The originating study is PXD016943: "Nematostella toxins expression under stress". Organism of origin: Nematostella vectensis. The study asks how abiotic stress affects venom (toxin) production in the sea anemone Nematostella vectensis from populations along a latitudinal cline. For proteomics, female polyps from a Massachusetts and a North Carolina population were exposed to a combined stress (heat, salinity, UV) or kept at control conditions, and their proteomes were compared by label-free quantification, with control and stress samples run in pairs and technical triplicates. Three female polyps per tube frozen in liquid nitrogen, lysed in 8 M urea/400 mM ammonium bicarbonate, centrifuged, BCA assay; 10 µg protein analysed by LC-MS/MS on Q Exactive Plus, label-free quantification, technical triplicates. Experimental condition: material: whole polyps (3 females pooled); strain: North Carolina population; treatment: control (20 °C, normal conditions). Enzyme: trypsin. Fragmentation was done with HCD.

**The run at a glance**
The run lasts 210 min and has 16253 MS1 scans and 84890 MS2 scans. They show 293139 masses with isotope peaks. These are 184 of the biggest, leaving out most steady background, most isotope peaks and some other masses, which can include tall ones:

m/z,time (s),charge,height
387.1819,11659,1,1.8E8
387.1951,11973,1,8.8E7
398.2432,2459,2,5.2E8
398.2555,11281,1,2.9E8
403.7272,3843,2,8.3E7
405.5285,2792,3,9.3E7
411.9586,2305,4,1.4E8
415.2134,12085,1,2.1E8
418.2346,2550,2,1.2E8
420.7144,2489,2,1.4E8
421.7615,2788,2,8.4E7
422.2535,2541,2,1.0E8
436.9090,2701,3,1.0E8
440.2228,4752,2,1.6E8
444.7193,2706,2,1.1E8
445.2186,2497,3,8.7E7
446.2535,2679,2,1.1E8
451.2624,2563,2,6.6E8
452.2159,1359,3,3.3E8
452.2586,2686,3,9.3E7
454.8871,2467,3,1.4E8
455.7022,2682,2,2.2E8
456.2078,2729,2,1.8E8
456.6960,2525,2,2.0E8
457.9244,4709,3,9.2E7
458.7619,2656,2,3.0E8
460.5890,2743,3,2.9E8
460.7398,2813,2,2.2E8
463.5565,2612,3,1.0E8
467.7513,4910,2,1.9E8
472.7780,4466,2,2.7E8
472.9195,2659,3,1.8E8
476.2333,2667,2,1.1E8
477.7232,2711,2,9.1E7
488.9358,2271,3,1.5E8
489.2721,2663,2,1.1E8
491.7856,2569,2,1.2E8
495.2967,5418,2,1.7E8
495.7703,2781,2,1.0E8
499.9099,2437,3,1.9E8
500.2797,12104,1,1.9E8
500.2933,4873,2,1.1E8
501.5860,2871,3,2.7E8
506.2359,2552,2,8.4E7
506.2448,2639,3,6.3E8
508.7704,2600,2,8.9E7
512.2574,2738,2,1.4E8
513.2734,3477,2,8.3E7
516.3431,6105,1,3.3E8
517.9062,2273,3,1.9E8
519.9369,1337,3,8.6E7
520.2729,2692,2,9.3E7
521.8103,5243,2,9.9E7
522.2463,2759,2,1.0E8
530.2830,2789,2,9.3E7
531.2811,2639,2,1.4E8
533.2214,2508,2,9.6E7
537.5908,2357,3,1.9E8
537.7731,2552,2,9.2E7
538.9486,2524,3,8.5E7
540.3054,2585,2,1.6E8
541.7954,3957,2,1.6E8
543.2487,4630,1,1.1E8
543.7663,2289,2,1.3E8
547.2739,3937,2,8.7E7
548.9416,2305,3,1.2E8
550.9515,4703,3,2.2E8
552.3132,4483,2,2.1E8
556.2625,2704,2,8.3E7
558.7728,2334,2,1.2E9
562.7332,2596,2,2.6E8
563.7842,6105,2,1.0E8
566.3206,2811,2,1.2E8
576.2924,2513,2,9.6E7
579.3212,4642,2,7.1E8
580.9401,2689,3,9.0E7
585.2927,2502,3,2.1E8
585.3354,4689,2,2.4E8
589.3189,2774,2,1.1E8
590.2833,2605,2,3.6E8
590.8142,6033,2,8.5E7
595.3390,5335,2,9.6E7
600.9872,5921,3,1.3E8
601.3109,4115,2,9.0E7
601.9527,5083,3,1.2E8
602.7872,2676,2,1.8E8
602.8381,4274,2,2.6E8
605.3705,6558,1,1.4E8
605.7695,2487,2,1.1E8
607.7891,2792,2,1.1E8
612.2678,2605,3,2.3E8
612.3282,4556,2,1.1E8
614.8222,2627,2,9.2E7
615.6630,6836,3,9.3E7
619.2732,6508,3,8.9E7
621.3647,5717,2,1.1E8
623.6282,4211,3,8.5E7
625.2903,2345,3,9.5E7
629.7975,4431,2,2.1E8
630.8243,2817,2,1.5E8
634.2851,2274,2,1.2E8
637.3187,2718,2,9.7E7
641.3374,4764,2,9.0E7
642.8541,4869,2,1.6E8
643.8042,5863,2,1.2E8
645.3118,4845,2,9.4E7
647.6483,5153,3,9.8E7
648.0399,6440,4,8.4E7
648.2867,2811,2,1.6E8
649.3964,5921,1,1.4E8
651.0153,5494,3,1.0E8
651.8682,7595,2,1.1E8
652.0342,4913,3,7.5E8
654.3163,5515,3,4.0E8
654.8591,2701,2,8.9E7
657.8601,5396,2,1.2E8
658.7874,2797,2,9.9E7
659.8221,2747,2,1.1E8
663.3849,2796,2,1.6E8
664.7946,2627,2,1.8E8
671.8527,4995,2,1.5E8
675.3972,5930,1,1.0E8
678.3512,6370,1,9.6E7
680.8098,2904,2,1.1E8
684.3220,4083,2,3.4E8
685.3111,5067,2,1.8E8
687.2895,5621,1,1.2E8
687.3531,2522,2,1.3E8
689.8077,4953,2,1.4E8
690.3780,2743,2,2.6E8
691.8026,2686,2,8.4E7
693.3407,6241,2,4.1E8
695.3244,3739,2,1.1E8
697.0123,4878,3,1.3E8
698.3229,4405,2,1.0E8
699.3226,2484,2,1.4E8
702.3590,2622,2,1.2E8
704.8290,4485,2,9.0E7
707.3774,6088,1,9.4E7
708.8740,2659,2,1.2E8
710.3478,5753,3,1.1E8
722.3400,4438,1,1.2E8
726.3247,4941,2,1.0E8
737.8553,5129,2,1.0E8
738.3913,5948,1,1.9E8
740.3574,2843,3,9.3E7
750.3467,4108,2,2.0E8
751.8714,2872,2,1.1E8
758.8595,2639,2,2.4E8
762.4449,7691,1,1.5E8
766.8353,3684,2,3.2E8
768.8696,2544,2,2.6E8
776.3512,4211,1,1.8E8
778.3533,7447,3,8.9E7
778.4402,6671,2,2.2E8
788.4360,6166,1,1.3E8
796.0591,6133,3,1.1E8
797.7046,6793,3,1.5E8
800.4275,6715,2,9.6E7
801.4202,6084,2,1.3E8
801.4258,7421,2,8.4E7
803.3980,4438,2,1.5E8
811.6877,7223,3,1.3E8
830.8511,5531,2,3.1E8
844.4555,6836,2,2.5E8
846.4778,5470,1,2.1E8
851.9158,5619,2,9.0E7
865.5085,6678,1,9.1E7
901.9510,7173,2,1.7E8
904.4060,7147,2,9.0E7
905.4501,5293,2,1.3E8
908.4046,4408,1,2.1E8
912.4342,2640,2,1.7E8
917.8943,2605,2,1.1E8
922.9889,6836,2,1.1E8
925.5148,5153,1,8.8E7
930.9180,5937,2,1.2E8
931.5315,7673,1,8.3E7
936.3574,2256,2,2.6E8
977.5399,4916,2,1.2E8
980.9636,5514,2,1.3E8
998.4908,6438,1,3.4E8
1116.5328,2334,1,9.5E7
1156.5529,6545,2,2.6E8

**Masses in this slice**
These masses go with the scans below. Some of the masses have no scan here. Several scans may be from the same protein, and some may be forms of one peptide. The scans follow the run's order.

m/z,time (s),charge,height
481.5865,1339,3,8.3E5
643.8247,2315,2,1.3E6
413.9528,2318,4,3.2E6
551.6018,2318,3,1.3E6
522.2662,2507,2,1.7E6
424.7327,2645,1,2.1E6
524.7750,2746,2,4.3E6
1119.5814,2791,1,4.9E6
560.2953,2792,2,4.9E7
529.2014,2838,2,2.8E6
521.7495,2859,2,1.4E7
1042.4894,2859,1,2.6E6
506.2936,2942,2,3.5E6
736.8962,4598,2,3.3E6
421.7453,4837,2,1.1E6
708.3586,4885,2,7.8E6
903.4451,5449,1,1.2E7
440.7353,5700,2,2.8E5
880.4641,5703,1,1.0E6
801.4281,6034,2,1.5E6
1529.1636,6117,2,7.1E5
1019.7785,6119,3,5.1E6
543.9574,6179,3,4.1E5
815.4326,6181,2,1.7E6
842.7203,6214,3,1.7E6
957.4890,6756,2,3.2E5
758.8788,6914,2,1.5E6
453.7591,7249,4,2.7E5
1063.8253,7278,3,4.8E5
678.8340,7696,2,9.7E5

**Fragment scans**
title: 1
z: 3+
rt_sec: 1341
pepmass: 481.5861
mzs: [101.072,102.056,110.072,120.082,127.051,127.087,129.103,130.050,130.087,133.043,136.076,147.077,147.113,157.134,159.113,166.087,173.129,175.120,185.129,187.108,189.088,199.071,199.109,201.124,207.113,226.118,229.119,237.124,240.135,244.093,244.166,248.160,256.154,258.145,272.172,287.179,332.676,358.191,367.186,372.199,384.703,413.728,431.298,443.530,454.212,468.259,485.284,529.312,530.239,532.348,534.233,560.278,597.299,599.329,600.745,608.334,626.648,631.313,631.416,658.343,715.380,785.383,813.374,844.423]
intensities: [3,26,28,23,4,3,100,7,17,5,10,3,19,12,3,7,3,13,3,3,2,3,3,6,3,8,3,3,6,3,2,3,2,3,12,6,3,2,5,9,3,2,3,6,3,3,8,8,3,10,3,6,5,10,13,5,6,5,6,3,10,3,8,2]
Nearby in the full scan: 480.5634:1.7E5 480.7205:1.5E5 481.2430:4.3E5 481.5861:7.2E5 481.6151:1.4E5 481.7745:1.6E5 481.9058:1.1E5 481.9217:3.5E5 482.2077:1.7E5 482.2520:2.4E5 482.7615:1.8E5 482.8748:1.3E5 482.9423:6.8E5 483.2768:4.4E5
Ion assignments:
175.120	y1+
272.172	y2+
529.312	y4+
658.343	y5+
715.380	y6+
358.191	y6++
844.423	y7+
372.199	b3+
485.284	b4+
599.329	b5+
785.383	b7+
256.154	y4-H2O++
468.259	b4-NH3+
102.056	E immonium
Suggested sequence: (carb)-RTAINEGEEKPR [0.85]

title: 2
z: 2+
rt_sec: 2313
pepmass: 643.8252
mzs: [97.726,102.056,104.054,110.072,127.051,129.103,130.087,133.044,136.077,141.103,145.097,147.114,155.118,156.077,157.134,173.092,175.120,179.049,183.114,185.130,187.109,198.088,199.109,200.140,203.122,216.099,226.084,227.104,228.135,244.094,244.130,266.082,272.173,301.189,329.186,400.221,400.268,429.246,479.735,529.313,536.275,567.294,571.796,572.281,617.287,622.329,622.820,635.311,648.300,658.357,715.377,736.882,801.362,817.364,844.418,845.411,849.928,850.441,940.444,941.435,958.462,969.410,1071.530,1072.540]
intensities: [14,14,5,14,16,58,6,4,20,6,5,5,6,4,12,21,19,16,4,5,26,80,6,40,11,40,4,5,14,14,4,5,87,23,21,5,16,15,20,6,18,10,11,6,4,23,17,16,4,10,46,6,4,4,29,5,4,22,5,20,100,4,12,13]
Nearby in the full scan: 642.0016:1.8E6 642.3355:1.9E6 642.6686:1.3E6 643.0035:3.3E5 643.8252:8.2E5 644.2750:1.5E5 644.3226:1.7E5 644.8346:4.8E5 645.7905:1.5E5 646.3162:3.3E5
Against scan 1, the neutral mass is about 156.10 Da lighter. The peaks in common include scan 1's y1+, y2+, y4+, y5+, y6+ and y7+. Moved by the same mass: scan 1's b3+ to 216.099 (b2+ here), b4+ to 329.186 (b3+ here).
Ion assignments:
175.120	y1+
272.173	y2+
400.268	y3+
529.313	y4+
658.357	y5+
715.377	y6+
844.418	y7+
958.462	y8+
479.735	y8++
536.275	y9++
571.796	y10++
216.099	b2+
329.186	b3+
940.444	y8-H2O+
941.435	y8-NH3+
198.088	b2-H2O+
301.189	a3+
635.311	parent-NH3++
157.134	int AI-CO
185.130	int AI
200.140	int IN-CO
226.084	int NE-H2O
228.135	int IN
244.094	int NE
102.056	E immonium
Suggested sequence: (carb)-TAINEGEEKPR [0.90]

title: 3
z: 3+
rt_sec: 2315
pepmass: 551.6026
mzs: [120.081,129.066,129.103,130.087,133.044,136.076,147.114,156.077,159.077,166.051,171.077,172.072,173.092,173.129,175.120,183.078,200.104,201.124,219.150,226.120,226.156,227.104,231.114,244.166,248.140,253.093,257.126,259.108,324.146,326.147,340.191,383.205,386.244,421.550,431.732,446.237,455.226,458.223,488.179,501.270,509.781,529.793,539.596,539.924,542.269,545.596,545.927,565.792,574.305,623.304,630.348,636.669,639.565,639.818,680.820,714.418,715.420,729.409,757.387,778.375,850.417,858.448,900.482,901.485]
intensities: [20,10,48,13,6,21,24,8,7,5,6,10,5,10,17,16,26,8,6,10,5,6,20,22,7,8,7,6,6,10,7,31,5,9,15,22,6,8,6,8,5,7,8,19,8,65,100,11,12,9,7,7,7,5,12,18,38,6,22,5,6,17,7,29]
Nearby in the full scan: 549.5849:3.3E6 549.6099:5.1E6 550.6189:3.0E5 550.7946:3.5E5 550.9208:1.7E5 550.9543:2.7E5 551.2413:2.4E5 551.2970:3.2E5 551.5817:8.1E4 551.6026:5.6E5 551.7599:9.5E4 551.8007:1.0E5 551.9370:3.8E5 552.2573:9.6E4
Ion assignments:
175.120	y1+
446.237	y4+
383.205	y6++
431.732	y7++
509.781	y8++
574.305	y9++
421.550	y10+++
501.270	y8-NH3++
565.792	y9-NH3++
623.304	y10-NH3++
680.820	y11-NH3++
259.108	b2-NH3+
488.179	b4-H2O+
248.140	a2+
545.596	parent-H2O+++
545.927	parent-NH3+++
120.081	F immonium
136.076	Y immonium
Suggested sequence: QFDDERPYRPSSR [0.98]

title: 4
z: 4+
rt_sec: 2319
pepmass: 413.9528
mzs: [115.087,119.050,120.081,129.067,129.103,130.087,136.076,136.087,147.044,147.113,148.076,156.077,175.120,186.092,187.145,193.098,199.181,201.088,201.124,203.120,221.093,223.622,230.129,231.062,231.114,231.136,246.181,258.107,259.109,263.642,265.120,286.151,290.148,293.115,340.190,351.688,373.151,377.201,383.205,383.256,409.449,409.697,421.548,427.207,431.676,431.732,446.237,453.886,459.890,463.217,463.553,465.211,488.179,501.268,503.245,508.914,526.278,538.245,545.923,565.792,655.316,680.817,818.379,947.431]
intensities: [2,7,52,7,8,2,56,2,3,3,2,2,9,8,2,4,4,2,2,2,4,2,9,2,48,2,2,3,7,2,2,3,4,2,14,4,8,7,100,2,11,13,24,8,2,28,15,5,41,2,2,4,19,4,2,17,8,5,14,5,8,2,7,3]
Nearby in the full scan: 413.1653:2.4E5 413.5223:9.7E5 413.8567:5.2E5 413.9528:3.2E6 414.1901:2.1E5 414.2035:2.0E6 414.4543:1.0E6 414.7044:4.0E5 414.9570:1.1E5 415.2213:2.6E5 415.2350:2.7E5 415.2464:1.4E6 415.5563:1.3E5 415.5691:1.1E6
The same neutral mass as scan 3, in a different charge state and at about the same time. The peaks in common include scan 3's y1+, y4+, y6++, y7++ and y10+++.
Ion assignments:
175.120	y1+
446.237	y4+
223.622	y4++
383.205	y6++
431.732	y7++
340.190	y8+++
421.548	y10+++
459.890	y11+++
508.914	y12+++
501.268	y8-NH3++
565.792	y9-NH3++
680.817	y11-NH3++
259.109	b2-NH3+
373.151	b3-H2O+
488.179	b4-H2O+
409.449	parent-H2O++++
409.697	parent-NH3++++
231.062	int DD
286.151	int ER
120.081	F immonium
136.076	Y immonium
Suggested sequence: QFDDERPYRPSSR [0.99]

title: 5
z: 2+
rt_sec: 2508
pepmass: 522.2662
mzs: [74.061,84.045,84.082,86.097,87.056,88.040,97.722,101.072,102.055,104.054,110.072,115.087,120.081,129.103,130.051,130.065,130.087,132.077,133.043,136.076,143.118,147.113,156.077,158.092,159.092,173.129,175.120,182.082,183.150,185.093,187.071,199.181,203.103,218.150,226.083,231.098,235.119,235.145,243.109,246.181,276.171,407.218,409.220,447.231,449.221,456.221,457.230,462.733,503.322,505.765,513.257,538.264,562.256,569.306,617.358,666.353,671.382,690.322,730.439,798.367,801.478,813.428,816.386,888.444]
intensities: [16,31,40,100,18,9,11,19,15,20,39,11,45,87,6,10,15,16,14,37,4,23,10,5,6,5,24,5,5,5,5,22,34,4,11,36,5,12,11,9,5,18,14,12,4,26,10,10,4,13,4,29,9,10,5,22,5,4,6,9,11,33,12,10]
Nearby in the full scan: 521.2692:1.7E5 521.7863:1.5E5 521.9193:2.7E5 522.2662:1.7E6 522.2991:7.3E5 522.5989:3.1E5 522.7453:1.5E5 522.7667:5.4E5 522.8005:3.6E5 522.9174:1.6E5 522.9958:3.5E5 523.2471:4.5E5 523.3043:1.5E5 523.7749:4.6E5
Ion assignments:
175.120	y1+
409.220	y3+
538.264	y4+
666.353	y5+
813.428	y6+
407.218	y6++
231.098	b2+
158.092	y1-NH3+
462.733	y7-H2O++
74.061	a1+
203.103	a2+
513.257	parent-H2O++
84.045	E-H2O immonium
84.082	K-NH3 immonium
102.055	E immonium
120.081	F immonium
Suggested sequence: TEFKEFSR [0.99]

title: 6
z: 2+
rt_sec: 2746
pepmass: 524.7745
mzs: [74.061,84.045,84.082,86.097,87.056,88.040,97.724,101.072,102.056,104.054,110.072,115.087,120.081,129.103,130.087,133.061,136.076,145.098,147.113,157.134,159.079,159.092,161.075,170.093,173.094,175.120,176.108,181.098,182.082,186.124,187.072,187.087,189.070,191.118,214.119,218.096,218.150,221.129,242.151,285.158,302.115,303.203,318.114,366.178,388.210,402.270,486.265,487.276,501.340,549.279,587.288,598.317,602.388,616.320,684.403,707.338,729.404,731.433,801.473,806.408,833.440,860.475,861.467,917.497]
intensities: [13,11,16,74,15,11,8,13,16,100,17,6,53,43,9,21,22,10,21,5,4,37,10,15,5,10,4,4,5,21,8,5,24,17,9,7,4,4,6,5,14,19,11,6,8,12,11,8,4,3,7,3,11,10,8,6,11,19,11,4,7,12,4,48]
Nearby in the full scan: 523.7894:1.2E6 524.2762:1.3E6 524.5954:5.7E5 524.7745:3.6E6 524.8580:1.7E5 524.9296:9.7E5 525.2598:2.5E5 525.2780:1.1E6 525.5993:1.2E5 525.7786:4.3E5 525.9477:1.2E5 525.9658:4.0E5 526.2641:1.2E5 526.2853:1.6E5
Ion assignments:
147.113	y1+
303.203	y3+
402.270	y4+
501.340	y5+
602.388	y6+
731.433	y7+
860.475	y8+
917.497	y9+
189.070	b2+
318.114	b3+
129.103	y1-H2O+
130.087	y1-NH3+
161.075	a2+
74.061	T immonium
84.045	E-H2O immonium
84.082	K-NH3 immonium
102.056	E immonium
104.054	M immonium
Suggested sequence: MGEETVVGVK [0.99]

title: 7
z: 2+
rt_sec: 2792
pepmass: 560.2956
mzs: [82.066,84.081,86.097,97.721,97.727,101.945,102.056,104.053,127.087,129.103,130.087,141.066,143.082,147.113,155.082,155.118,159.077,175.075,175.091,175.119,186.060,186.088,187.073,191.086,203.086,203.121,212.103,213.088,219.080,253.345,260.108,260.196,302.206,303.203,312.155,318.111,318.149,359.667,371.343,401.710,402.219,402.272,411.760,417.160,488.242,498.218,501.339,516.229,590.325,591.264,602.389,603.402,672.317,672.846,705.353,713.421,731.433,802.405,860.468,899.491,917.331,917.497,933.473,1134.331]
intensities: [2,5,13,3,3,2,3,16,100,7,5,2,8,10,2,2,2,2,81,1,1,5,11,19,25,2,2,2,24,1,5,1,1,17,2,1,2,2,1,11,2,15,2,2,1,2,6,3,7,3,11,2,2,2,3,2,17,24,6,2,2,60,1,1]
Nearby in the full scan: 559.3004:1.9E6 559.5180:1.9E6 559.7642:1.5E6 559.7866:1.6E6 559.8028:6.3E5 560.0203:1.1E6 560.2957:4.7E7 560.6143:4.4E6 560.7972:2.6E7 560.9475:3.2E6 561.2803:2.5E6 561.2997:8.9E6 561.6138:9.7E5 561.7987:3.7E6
Relative to scan 6, this peptide measures about 71.04 Da heavier. Recurring here: scan 6's y1+, y3+, y4+, y5+, y6+, y7+, y8+ and y9+. Moved by the same mass: that scan's b2+ to 260.108 (b3+ here).
Ion assignments:
147.113	y1+
303.203	y3+
402.272	y4+
501.339	y5+
602.389	y6+
731.433	y7+
860.468	y8+
917.497	y9+
203.086	b2+
260.108	b3+
129.103	y1-H2O+
130.087	y1-NH3+
713.421	y7-H2O+
899.491	y9-H2O+
175.091	a2+
159.077	int GE-CO
187.073	int GE
318.111	int MGE
417.160	int GEET
84.081	K-NH3 immonium
102.056	E immonium
104.053	M immonium
Suggested sequence: AMGEETVVGVK [0.99]

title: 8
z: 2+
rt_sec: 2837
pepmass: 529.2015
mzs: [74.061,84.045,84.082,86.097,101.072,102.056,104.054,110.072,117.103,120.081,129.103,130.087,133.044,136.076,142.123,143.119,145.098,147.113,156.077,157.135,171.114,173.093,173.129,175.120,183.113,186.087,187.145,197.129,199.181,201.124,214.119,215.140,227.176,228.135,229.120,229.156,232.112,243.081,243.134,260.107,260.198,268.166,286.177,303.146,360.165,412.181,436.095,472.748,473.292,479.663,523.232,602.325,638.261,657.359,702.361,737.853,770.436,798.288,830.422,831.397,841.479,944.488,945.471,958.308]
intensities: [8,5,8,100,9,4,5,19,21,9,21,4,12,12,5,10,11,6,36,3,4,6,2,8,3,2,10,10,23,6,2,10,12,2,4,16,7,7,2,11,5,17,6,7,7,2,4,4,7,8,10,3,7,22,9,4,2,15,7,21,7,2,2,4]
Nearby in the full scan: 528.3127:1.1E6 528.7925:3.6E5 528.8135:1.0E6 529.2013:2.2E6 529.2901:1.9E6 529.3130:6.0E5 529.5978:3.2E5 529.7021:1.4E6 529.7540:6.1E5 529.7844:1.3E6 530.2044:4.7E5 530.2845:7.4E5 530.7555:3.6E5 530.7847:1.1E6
Ion assignments:
156.077	y1+
303.146	y2+
360.165	y3+
523.232	y4+
638.261	y5+
798.288	y6+
958.308	y7+
479.663	y7++
260.107	b2+
232.112	a2+
436.095	int C(cam)C(cam)D
110.072	H immonium
120.081	F immonium
133.044	C(cam) immonium
136.076	Y immonium
Suggested sequence: VC(cam)C(cam)DYGFH [0.99]

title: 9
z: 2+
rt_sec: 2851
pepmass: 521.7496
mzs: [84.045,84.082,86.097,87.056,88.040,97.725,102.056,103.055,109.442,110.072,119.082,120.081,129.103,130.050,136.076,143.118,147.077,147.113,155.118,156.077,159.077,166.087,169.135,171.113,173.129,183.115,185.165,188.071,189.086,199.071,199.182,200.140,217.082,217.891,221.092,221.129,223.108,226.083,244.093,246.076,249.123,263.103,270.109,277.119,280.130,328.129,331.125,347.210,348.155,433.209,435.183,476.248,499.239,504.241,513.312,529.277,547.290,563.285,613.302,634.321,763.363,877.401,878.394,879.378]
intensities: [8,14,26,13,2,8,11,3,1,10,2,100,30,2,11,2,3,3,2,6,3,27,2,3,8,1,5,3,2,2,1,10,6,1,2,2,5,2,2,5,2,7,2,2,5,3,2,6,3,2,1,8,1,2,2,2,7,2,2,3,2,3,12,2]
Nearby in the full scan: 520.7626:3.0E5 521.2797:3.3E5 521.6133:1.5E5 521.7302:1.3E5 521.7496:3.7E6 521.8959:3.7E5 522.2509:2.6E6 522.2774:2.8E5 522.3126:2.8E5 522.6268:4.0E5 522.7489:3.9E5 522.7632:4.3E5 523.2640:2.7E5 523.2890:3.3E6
Ion assignments:
166.087	y1+
280.130	y2+
200.140	b2+
347.210	b3+
476.248	b4+
547.290	b5+
634.321	b6+
763.363	b7+
877.401	b8+
263.103	y2-NH3+
183.115	b2-NH3+
529.277	b5-H2O+
159.077	int AS
189.086	int SE-CO
199.071	int SE-H2O
217.082	int SE
226.083	int EN-H2O
244.093	int EN
249.123	int FE-CO
277.119	int FE
331.125	int SEN
348.155	int FEA
84.045	E-H2O immonium
84.082	K-NH3 immonium
87.056	N immonium
102.056	E immonium
120.081	F immonium
Suggested sequence: AKFEASENF [0.99]

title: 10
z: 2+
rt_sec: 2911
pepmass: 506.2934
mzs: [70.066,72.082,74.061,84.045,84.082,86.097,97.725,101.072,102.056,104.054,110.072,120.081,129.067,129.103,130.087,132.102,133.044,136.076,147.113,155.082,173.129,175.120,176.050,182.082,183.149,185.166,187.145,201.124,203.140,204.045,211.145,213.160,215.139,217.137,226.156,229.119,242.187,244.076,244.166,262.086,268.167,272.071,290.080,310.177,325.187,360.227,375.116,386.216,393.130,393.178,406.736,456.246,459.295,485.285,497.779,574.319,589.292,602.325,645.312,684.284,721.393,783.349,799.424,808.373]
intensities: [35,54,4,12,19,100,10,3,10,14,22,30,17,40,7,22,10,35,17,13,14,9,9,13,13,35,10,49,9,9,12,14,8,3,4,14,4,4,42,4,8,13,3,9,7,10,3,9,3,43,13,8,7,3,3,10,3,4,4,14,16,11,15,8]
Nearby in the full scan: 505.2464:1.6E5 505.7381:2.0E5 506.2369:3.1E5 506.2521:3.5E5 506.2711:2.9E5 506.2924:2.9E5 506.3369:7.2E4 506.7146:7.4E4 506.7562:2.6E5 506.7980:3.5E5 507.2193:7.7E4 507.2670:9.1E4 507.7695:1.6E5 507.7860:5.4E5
Ion assignments:
147.113	y1+
244.166	y2+
456.246	y4+
799.424	y7+
213.160	b2+
129.103	y1-H2O+
130.087	y1-NH3+
226.156	y2-H2O+
185.166	a2+
497.779	parent-NH3++
70.066	P immonium
72.082	V immonium
74.061	T immonium
84.045	E-H2O immonium
84.082	K-NH3 immonium
86.097	L/I immonium
102.056	E immonium
Suggested sequence: VLTIEPDPK [0.95]

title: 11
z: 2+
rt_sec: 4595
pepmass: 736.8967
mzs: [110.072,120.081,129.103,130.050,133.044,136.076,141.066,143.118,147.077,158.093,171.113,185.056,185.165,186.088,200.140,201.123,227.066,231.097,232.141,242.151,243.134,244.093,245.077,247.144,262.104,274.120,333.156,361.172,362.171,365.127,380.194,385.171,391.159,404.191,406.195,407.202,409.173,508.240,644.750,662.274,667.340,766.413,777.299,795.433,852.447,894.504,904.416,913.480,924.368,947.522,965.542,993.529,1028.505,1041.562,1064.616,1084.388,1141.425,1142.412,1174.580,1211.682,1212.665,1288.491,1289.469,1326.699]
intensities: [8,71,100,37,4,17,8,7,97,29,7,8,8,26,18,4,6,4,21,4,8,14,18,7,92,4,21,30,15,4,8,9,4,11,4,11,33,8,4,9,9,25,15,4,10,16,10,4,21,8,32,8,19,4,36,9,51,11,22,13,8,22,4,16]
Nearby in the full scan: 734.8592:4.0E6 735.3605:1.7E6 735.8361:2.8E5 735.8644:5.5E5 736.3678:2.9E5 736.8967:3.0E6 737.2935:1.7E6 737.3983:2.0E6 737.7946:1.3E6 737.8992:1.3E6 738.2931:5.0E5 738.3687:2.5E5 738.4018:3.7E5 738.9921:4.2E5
Ion assignments:
147.077	y1+
262.104	y2+
409.173	y3+
508.240	y4+
1174.580	y12+
171.113	b2+
852.447	b10+
965.542	b11+
1064.616	b12+
1211.682	b13+
1326.699	b14+
130.050	y1-NH3+
244.093	y2-H2O+
245.077	y2-NH3+
391.159	y3-H2O+
947.522	b11-H2O+
143.118	a2+
200.140	int AK
201.123	int SI
247.144	int VF
362.171	int VFD
380.194	int PPGGA
120.081	F immonium
Suggested sequence: VAKPPGGASSIVFDQ [0.99]
Looks chimeric with: NAFGC(cam)FDEEGDGR, 2+, precursor 737.29. Ions: b2+ 186.088, y2+ 232.141, b3+ 333.156, y4+ 404.191, y6+ 662.274, y7+ 777.299, y8+ 924.368, y10+ 1141.425, y11+ 1288.491

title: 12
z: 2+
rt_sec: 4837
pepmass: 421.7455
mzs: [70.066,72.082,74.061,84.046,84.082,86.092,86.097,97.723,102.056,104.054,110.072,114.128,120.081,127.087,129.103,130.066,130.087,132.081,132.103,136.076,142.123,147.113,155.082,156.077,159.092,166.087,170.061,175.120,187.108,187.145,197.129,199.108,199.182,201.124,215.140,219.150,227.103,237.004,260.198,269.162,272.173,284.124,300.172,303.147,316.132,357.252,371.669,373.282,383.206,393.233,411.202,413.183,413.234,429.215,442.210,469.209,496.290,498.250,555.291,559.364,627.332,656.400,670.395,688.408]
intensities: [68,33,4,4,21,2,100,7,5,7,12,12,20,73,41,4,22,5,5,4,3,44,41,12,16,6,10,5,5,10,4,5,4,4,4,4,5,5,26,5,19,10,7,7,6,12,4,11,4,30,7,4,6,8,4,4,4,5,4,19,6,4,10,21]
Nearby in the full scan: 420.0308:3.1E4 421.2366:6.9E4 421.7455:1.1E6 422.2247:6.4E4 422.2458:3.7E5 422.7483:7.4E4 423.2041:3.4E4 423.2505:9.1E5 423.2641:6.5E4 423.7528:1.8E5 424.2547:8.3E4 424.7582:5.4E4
Ion assignments:
147.113	y1+
260.198	y2+
373.282	y3+
559.364	y4+
688.408	y5+
393.233	y6++
155.082	b2+
284.124	b3+
129.103	y1-H2O+
130.087	y1-NH3+
670.395	y5-H2O+
127.087	a2+
413.234	parent-NH3++
199.108	int PE-CO
227.103	int PE
300.172	int WI
316.132	int EW
411.202	int EWI-H2O
413.183	int PEW
429.215	int EWI
70.066	P immonium
84.046	E-H2O immonium
84.082	K-NH3 immonium
86.097	L/I immonium
102.056	E immonium
159.092	W immonium
Suggested sequence: GPEWILK [0.99]

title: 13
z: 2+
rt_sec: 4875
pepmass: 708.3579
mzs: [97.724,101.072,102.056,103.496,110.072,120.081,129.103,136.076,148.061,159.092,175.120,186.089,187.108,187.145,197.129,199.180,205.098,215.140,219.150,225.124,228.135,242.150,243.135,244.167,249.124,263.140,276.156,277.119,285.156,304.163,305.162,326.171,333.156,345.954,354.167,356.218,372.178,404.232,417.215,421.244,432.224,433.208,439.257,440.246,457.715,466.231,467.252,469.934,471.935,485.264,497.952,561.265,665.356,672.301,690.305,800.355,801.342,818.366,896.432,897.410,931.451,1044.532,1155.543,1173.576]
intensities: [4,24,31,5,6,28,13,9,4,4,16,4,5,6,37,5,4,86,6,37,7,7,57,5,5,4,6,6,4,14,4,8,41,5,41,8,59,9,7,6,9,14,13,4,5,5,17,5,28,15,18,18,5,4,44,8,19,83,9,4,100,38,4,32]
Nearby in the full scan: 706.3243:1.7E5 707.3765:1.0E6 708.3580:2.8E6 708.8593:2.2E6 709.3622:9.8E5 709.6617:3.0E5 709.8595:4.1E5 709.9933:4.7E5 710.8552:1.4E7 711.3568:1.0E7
Ion assignments:
175.120	y1+
304.163	y2+
433.208	y3+
561.265	y4+
690.305	y5+
818.366	y6+
931.451	y7+
466.231	y7++
1044.532	y8+
1173.576	y9+
243.135	b2+
372.178	b3+
485.264	b4+
672.301	y5-H2O+
800.355	y6-H2O+
801.342	y6-NH3+
457.715	y7-NH3++
225.124	b2-H2O+
354.167	b3-H2O+
467.252	b4-H2O+
102.056	a1+
215.140	a2+
242.150	int LQ
356.218	int LEI
101.072	Q immonium
Suggested sequence: ELEILQEQEER [0.99]

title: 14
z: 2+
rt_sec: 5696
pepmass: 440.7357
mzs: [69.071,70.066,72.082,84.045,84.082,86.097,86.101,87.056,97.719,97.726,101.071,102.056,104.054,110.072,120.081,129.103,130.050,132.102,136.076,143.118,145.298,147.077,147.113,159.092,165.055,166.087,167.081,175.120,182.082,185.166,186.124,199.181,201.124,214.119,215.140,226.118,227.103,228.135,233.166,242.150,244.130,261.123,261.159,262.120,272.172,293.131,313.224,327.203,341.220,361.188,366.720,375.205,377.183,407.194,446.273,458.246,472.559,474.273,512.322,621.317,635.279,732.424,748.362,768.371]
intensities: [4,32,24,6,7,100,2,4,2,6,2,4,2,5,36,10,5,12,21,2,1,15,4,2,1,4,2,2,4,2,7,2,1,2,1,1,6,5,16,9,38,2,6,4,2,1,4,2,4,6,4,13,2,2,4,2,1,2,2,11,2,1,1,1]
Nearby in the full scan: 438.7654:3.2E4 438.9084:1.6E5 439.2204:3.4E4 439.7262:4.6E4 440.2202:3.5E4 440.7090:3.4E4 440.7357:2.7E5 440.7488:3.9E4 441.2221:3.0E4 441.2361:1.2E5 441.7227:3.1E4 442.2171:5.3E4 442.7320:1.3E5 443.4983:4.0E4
Ion assignments:
147.077	y1+
244.130	y2+
407.194	y3+
261.159	b2+
375.205	b3+
474.273	b4+
130.050	y1-NH3+
226.118	y2-H2O+
227.103	y2-NH3+
233.166	a2+
186.124	int NV-CO
214.119	int NV
261.123	int YP
262.120	int FN
361.188	int FNV
377.183	int NVY
70.066	P immonium
72.082	V immonium
84.045	Q-NH3 immonium
86.097	L/I immonium
87.056	N immonium
101.071	Q immonium
120.081	F immonium
136.076	Y immonium
Suggested sequence: IFNVYPQ [0.95]

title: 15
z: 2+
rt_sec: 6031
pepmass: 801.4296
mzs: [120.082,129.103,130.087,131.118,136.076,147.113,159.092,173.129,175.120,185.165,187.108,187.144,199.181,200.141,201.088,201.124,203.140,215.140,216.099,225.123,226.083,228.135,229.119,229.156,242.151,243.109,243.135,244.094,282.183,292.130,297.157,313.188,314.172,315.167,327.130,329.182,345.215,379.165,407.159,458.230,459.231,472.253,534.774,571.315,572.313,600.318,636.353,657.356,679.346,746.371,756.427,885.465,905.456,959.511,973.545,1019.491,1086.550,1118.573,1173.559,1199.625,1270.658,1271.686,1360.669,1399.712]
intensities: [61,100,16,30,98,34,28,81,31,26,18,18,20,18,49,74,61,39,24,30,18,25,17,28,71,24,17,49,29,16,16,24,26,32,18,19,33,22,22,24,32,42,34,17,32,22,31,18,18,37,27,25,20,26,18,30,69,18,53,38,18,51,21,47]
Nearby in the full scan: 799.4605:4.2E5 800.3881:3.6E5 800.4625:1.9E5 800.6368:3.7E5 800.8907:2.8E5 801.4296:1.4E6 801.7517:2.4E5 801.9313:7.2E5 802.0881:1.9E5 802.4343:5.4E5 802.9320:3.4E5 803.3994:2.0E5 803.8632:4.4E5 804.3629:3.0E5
Ion assignments:
203.140	y2+
657.356	b7+
756.427	b8+
885.465	b9+
1086.550	b12+
1199.625	b13+
600.318	b13++
1270.658	b14+
1399.712	b15+
314.172	y3-H2O+
534.774	b12-H2O++
Suggested sequence: KSAAGELVEGSGLAELA [0.90]

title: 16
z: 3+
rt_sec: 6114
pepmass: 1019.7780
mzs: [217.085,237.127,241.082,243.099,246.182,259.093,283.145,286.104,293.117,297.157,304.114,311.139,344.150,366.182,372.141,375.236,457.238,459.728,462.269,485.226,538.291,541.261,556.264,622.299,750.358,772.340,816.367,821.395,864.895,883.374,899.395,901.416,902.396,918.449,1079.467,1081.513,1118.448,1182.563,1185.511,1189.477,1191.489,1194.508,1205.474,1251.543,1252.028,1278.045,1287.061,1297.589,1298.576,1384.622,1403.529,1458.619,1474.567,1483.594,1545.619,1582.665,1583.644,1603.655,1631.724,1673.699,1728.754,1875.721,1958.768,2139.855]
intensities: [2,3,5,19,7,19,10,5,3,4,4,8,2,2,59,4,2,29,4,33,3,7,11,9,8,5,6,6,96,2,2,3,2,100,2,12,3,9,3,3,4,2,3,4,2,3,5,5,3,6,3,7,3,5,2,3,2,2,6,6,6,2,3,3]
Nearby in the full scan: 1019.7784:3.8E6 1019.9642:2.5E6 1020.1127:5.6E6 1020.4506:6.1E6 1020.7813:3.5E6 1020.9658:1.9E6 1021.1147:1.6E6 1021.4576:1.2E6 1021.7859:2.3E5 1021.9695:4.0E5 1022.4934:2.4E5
Ion assignments:
375.236	y3+
462.269	y4+
622.299	y5+
750.358	y6+
821.395	y7+
918.449	y8+
459.728	y8++
1081.513	y9+
541.261	y9++
1182.563	y10+
1297.589	y11+
1384.622	y12+
1728.754	y16+
1251.543	y23++
1287.061	y24++
243.099	b2+
372.141	b3+
485.226	b4+
556.264	b5+
772.340	b7+
1185.511	b10+
1458.619	b13+
1673.699	b16+
2139.855	b20+
901.416	y8-NH3+
1278.045	y24-H2O++
883.374	b8-H2O+
344.150	a3+
241.082	int EE-H2O
259.093	int EE
286.104	int SDT-H2O
297.157	int PAQ
304.114	int SDT
Suggested sequence: (ac)-AEELADTEFHSGESGASDTYPAQC(cam)SSLR [0.99]

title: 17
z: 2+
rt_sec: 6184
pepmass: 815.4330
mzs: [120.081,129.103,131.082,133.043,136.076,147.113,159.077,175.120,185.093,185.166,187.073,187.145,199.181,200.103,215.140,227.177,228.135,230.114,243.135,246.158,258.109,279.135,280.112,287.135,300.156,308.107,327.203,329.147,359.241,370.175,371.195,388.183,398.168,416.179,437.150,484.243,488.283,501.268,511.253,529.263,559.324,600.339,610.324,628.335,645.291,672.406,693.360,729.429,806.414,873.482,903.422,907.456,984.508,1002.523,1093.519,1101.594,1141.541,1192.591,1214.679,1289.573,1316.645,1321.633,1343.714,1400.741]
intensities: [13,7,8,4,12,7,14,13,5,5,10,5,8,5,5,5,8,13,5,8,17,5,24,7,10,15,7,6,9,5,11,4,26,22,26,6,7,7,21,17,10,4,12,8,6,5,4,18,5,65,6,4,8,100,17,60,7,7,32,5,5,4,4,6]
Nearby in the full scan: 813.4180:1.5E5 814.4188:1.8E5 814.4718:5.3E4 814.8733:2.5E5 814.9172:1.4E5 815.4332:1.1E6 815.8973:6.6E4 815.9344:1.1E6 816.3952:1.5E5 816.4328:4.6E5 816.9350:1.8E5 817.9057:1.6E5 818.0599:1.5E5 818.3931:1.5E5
Ion assignments:
175.120	y1+
246.158	y2+
359.241	y3+
488.283	y4+
559.324	y5+
672.406	y6+
729.429	y7+
873.482	y9+
1002.523	y10+
1101.594	y11+
1214.679	y12+
1343.714	y13+
1400.741	y14+
159.077	b2+
230.114	b3+
287.135	b4+
416.179	b5+
529.263	b6+
628.335	b7+
984.508	y10-H2O+
398.168	b5-H2O+
511.253	b6-H2O+
610.324	b7-H2O+
131.082	a2+
388.183	a5+
501.268	a6+
600.339	a7+
187.073	int GE
200.103	int AAG
215.140	int EL-CO
243.135	int EL
258.109	int AGE
300.156	int GEL
329.147	int AAGE
371.195	int AGEL
Suggested sequence: SAAGELVEGSGLAELAR [0.99]

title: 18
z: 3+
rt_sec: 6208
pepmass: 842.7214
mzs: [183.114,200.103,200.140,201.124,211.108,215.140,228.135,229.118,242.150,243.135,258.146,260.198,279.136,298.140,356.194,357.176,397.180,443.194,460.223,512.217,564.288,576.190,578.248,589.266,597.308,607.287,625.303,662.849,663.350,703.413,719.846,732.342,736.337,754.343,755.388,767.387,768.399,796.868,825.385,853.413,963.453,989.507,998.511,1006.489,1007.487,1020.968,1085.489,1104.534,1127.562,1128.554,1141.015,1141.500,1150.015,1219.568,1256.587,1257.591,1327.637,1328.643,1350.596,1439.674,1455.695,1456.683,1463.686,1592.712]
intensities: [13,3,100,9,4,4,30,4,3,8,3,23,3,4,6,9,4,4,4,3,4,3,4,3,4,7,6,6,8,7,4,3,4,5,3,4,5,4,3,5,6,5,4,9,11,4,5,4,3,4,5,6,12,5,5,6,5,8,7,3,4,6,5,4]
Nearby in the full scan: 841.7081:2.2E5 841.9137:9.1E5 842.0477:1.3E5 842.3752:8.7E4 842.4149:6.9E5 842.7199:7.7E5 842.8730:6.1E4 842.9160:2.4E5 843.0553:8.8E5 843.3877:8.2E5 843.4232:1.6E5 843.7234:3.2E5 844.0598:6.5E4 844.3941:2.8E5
Ion assignments:
260.198	y2+
703.413	y6+
989.507	y9+
1104.534	y10+
1219.568	y11+
1350.596	y12+
1463.686	y13+
732.342	y13++
796.868	y14++
853.413	y15++
963.453	y17++
1020.968	y18++
1085.489	y19++
1150.015	y20++
228.135	b2+
357.176	b3+
1141.015	y20-H2O++
1141.500	y20-NH3++
211.108	b2-NH3+
200.140	a2+
201.124	int DI-CO
215.140	int IE-CO
229.118	int DI
243.135	int IE
Suggested sequence: NIEEDGYLELMDDNGDTRADIK [0.99]

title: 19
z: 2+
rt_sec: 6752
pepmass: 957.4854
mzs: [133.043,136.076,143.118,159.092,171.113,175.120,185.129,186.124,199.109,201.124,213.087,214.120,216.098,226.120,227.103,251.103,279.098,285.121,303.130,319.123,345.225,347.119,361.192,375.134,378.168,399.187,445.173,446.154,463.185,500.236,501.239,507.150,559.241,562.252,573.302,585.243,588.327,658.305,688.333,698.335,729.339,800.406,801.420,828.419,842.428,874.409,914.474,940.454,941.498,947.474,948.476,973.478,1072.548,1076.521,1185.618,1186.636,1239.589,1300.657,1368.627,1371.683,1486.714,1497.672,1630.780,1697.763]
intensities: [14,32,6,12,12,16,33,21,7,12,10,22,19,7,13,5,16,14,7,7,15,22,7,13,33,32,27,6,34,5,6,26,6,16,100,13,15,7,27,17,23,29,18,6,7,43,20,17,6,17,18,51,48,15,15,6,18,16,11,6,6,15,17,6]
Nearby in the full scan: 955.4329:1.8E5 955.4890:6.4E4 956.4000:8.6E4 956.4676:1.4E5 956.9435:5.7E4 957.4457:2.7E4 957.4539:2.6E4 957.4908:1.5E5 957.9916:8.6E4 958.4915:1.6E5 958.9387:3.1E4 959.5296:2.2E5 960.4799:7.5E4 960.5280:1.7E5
Ion assignments:
175.120	y1+
573.302	y5+
688.333	y6+
874.409	y7+
973.478	y8+
1072.548	y9+
1300.657	y11+
1371.683	y12+
1486.714	y13+
1630.780	y15+
185.129	b2+
729.339	b8+
842.428	b9+
941.498	b10+
948.476	parent-H2O++
399.187	int PEAT
159.092	W immonium
Suggested sequence: IAVGSDADIVVWDPEATR [0.90]

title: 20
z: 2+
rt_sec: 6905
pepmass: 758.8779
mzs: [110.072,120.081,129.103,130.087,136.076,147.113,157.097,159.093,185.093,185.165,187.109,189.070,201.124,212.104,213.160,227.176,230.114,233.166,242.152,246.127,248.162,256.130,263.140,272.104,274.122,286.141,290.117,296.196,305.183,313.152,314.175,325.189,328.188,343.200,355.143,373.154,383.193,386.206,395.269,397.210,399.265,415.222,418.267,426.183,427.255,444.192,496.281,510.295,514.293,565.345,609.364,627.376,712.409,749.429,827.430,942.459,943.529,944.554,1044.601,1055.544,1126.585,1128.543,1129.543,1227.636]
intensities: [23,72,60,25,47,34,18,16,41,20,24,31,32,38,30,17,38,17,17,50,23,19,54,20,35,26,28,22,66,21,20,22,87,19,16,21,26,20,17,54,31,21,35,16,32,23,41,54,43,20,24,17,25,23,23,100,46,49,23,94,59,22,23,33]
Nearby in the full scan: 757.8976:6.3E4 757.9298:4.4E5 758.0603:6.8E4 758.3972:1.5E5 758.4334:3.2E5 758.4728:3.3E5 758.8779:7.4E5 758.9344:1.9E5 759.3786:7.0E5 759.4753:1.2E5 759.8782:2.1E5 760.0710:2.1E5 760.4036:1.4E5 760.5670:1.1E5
Ion assignments:
147.113	y1+
248.162	y2+
305.183	y3+
418.267	y4+
712.409	y6+
827.430	y7+
942.459	y8+
1055.544	y9+
1126.585	y10+
1227.636	y11+
189.070	b2+
290.117	b3+
129.103	y1-H2O+
130.087	y1-NH3+
272.104	b3-H2O+
373.154	b4-H2O+
444.192	b5-H2O+
120.081	F immonium
Suggested sequence: MGTTAIDDFFIGTK [0.99]

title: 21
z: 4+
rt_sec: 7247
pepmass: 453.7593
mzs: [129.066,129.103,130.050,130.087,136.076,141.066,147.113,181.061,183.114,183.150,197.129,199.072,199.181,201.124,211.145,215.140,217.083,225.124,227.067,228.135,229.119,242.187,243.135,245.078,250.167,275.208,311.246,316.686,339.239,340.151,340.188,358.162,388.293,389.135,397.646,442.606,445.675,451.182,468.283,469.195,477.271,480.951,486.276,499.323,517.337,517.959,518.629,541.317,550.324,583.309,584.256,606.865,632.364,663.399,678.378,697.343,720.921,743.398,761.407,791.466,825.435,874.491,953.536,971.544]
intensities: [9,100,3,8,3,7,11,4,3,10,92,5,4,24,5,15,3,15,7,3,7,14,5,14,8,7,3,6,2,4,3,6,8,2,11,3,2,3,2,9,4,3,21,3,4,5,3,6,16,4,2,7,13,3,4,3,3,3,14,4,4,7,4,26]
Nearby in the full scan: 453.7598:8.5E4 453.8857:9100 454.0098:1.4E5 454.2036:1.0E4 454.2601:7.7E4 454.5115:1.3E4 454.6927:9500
Ion assignments:
147.113	y1+
275.208	y2+
388.293	y3+
517.337	y4+
632.364	y5+
316.686	y5++
761.407	y6+
874.491	y7+
971.544	y8+
486.276	y8++
550.324	y9++
606.865	y10++
442.606	y11+++
720.921	y12++
480.951	y12+++
243.135	b2+
129.103	y1-H2O+
130.087	y1-NH3+
499.323	y4-H2O+
250.167	y4-H2O++
743.398	y6-H2O+
953.536	y8-H2O+
477.271	y8-H2O++
541.317	y9-H2O++
225.124	b2-H2O+
469.195	b4-H2O+
215.140	a2+
339.239	int LKP
340.151	int LED-H2O
340.188	int PLE
358.162	int LED
468.283	int KPLE
584.256	int PLEDE
697.343	int PLEDEL
Suggested sequence: ELEDLLKPLEDELKK [0.99]

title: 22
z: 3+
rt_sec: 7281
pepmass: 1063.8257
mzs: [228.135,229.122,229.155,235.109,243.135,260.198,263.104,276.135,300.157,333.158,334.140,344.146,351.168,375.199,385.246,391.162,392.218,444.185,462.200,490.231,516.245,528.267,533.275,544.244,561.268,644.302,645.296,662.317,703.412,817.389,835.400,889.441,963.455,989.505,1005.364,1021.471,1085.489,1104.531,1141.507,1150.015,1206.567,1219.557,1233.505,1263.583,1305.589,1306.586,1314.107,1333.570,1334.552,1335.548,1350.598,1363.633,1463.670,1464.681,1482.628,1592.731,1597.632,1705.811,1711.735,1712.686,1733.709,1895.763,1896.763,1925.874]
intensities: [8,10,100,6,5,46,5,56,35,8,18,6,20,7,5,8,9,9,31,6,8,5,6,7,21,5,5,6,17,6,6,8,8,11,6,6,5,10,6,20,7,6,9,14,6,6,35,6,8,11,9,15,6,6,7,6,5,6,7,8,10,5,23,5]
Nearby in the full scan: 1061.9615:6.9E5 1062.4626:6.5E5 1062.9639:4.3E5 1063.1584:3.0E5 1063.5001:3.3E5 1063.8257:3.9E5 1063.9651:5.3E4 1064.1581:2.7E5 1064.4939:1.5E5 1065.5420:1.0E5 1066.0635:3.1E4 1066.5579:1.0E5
Ion assignments:
260.198	y2+
703.412	y6+
989.505	y9+
1104.531	y10+
1219.557	y11+
1350.598	y12+
1463.670	y13+
1592.731	y14+
1705.811	y15+
963.455	y17++
1085.489	y19++
1150.015	y20++
1263.583	y22++
1314.107	y23++
1363.633	y24++
334.140	b3+
462.200	b4+
561.268	b5+
662.317	b6+
889.441	b8+
1333.570	y12-NH3+
1141.507	y20-NH3++
1305.589	y23-NH3++
444.185	b4-H2O+
544.244	b5-NH3+
644.302	b6-H2O+
645.296	b6-NH3+
533.275	a5+
228.135	int QV
235.109	int DF-CO
243.135	int IE
263.104	int DF
276.135	int FQ
300.157	int ADI
391.162	int DFQ
490.231	int DFQV
1464.681	y13+ iso1
Suggested sequence: ADFQVTNIEEDGYLELMDDNGDTRADIK at M+2 [0.99]

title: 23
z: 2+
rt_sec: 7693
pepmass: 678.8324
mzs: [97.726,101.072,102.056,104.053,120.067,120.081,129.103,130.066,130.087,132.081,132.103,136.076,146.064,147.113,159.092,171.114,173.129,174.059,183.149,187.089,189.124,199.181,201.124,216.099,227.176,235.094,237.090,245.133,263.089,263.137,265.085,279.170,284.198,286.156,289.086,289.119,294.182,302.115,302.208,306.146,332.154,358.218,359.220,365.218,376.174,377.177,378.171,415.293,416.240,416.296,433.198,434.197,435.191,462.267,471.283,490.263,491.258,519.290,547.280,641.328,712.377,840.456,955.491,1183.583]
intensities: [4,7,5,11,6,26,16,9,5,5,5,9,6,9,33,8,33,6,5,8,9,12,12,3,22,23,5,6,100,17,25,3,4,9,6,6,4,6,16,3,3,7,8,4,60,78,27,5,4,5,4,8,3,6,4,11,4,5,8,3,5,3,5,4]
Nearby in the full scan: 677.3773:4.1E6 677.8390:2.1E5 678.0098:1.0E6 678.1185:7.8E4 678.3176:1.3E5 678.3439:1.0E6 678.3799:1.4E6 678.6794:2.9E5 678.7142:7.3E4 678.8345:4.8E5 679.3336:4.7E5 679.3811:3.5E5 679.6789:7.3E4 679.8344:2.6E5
Ion assignments:
147.113	y1+
294.182	y2+
365.218	y3+
641.328	y5+
712.377	y6+
840.456	y7+
955.491	y8+
174.059	b1+
289.086	b2+
129.103	y1-H2O+
130.087	y1-NH3+
146.064	a1+
102.056	E immonium
104.053	M immonium
120.081	F immonium
Suggested sequence: (ac)-MDLDKAFEAFK [0.90]

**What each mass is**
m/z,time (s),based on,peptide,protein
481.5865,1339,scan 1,(carb)-RTAINEGEEKPR,Uncharacterized protein (A7SSA9)
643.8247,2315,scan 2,(carb)-TAINEGEEKPR,Uncharacterized protein (A7SSA9)
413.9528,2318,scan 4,QFDDERPYRPSSR,dihydropyrimidinase (A7RPQ7)
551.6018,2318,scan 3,QFDDERPYRPSSR,dihydropyrimidinase (A7RPQ7)
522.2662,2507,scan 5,TEFKEFSR,Uncharacterized protein (A7SSA9)
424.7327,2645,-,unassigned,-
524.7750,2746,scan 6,MGEETVVGVK,Eukaryotic translation initiation factor 5A (A7T0N1)
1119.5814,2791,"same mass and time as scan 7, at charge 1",AMGEETVVGVK,Eukaryotic translation initiation factor 5A (A7T0N1)
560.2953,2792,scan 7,AMGEETVVGVK,Eukaryotic translation initiation factor 5A (A7T0N1)
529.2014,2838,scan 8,VC(cam)C(cam)DYGFH,dihydropyrimidinase (A7RPQ7)
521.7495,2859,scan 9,AKFEASENF,Eukaryotic translation initiation factor 5A (A7T0N1)
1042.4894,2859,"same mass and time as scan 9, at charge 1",AKFEASENF,Eukaryotic translation initiation factor 5A (A7T0N1)
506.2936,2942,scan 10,VLTIEPDPK,dihydropyrimidinase (A7RPQ7)
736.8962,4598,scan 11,VAKPPGGASSIVFDQ,dihydropyrimidinase (A7RPQ7)
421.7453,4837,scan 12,GPEWILK,"NADH dehydrogenase [ubiquinone] flavoprotein 1, mitochondrial (A7RST7)"
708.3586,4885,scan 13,ELEILQEQEER,Uncharacterized protein (A7SSA9)
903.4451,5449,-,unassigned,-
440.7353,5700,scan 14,IFNVYPQ,dihydropyrimidinase (A7RPQ7)
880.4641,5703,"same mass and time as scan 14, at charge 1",IFNVYPQ,dihydropyrimidinase (A7RPQ7)
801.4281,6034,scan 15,KSAAGELVEGSGLAELA,Uncharacterized protein (A7SSA9)
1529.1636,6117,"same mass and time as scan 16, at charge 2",(ac)-AEELADTEFHSGESGASDTYPAQC(cam)SSLR,Eukaryotic translation initiation factor 5A (A7T0N1)
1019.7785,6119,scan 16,(ac)-AEELADTEFHSGESGASDTYPAQC(cam)SSLR,Eukaryotic translation initiation factor 5A (A7T0N1)
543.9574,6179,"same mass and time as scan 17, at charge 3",SAAGELVEGSGLAELAR,Uncharacterized protein (A7SSA9)
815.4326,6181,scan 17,SAAGELVEGSGLAELAR,Uncharacterized protein (A7SSA9)
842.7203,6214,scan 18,NIEEDGYLELMDDNGDTRADIK,Eukaryotic translation initiation factor 5A (A7T0N1)
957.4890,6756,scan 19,IAVGSDADIVVWDPEATR,dihydropyrimidinase (A7RPQ7)
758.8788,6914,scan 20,MGTTAIDDFFIGTK,dihydropyrimidinase (A7RPQ7)
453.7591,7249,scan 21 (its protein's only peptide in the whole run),ELEDLLKPLEDELKK,Nucleoporin NSP1-like C-terminal domain-containing protein (A7SFN3) (rests on one peptide)
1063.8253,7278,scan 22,ADFQVTNIEEDGYLELMDDNGDTRADIK at M+2,Eukaryotic translation initiation factor 5A (A7T0N1)
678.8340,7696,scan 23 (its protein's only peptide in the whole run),(ac)-MDLDKAFEAFK,DUF1772 domain-containing protein (A7TCD1) (rests on one peptide)

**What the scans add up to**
- Scans 1, 2, 5, 13, 15 and 17: 6 peptides of Uncharacterized protein (NEMVEDRAFT_v1g173776, A7SSA9). These scans cover residues 14-25, 35-42, 108-125 and 157-167 of its 191 residues.
- Scans 3, 4, 8, 10, 11, 14, 19 and 20: 7 peptides of dihydropyrimidinase (NEMVEDRAFT_v1g161336, A7RPQ7). These scans cover residues 75-88, 125-132, 385-391, 395-412, 497-505 and 542-569 of its 569 residues.
- Scans 6, 7, 9, 16, 18 and 22: 6 peptides of Eukaryotic translation initiation factor 5A (NEMVEDRAFT_v1g176002, A7T0N1). These scans cover residues 2-29, 90-117, 129-137 and 144-154 of its 160 residues.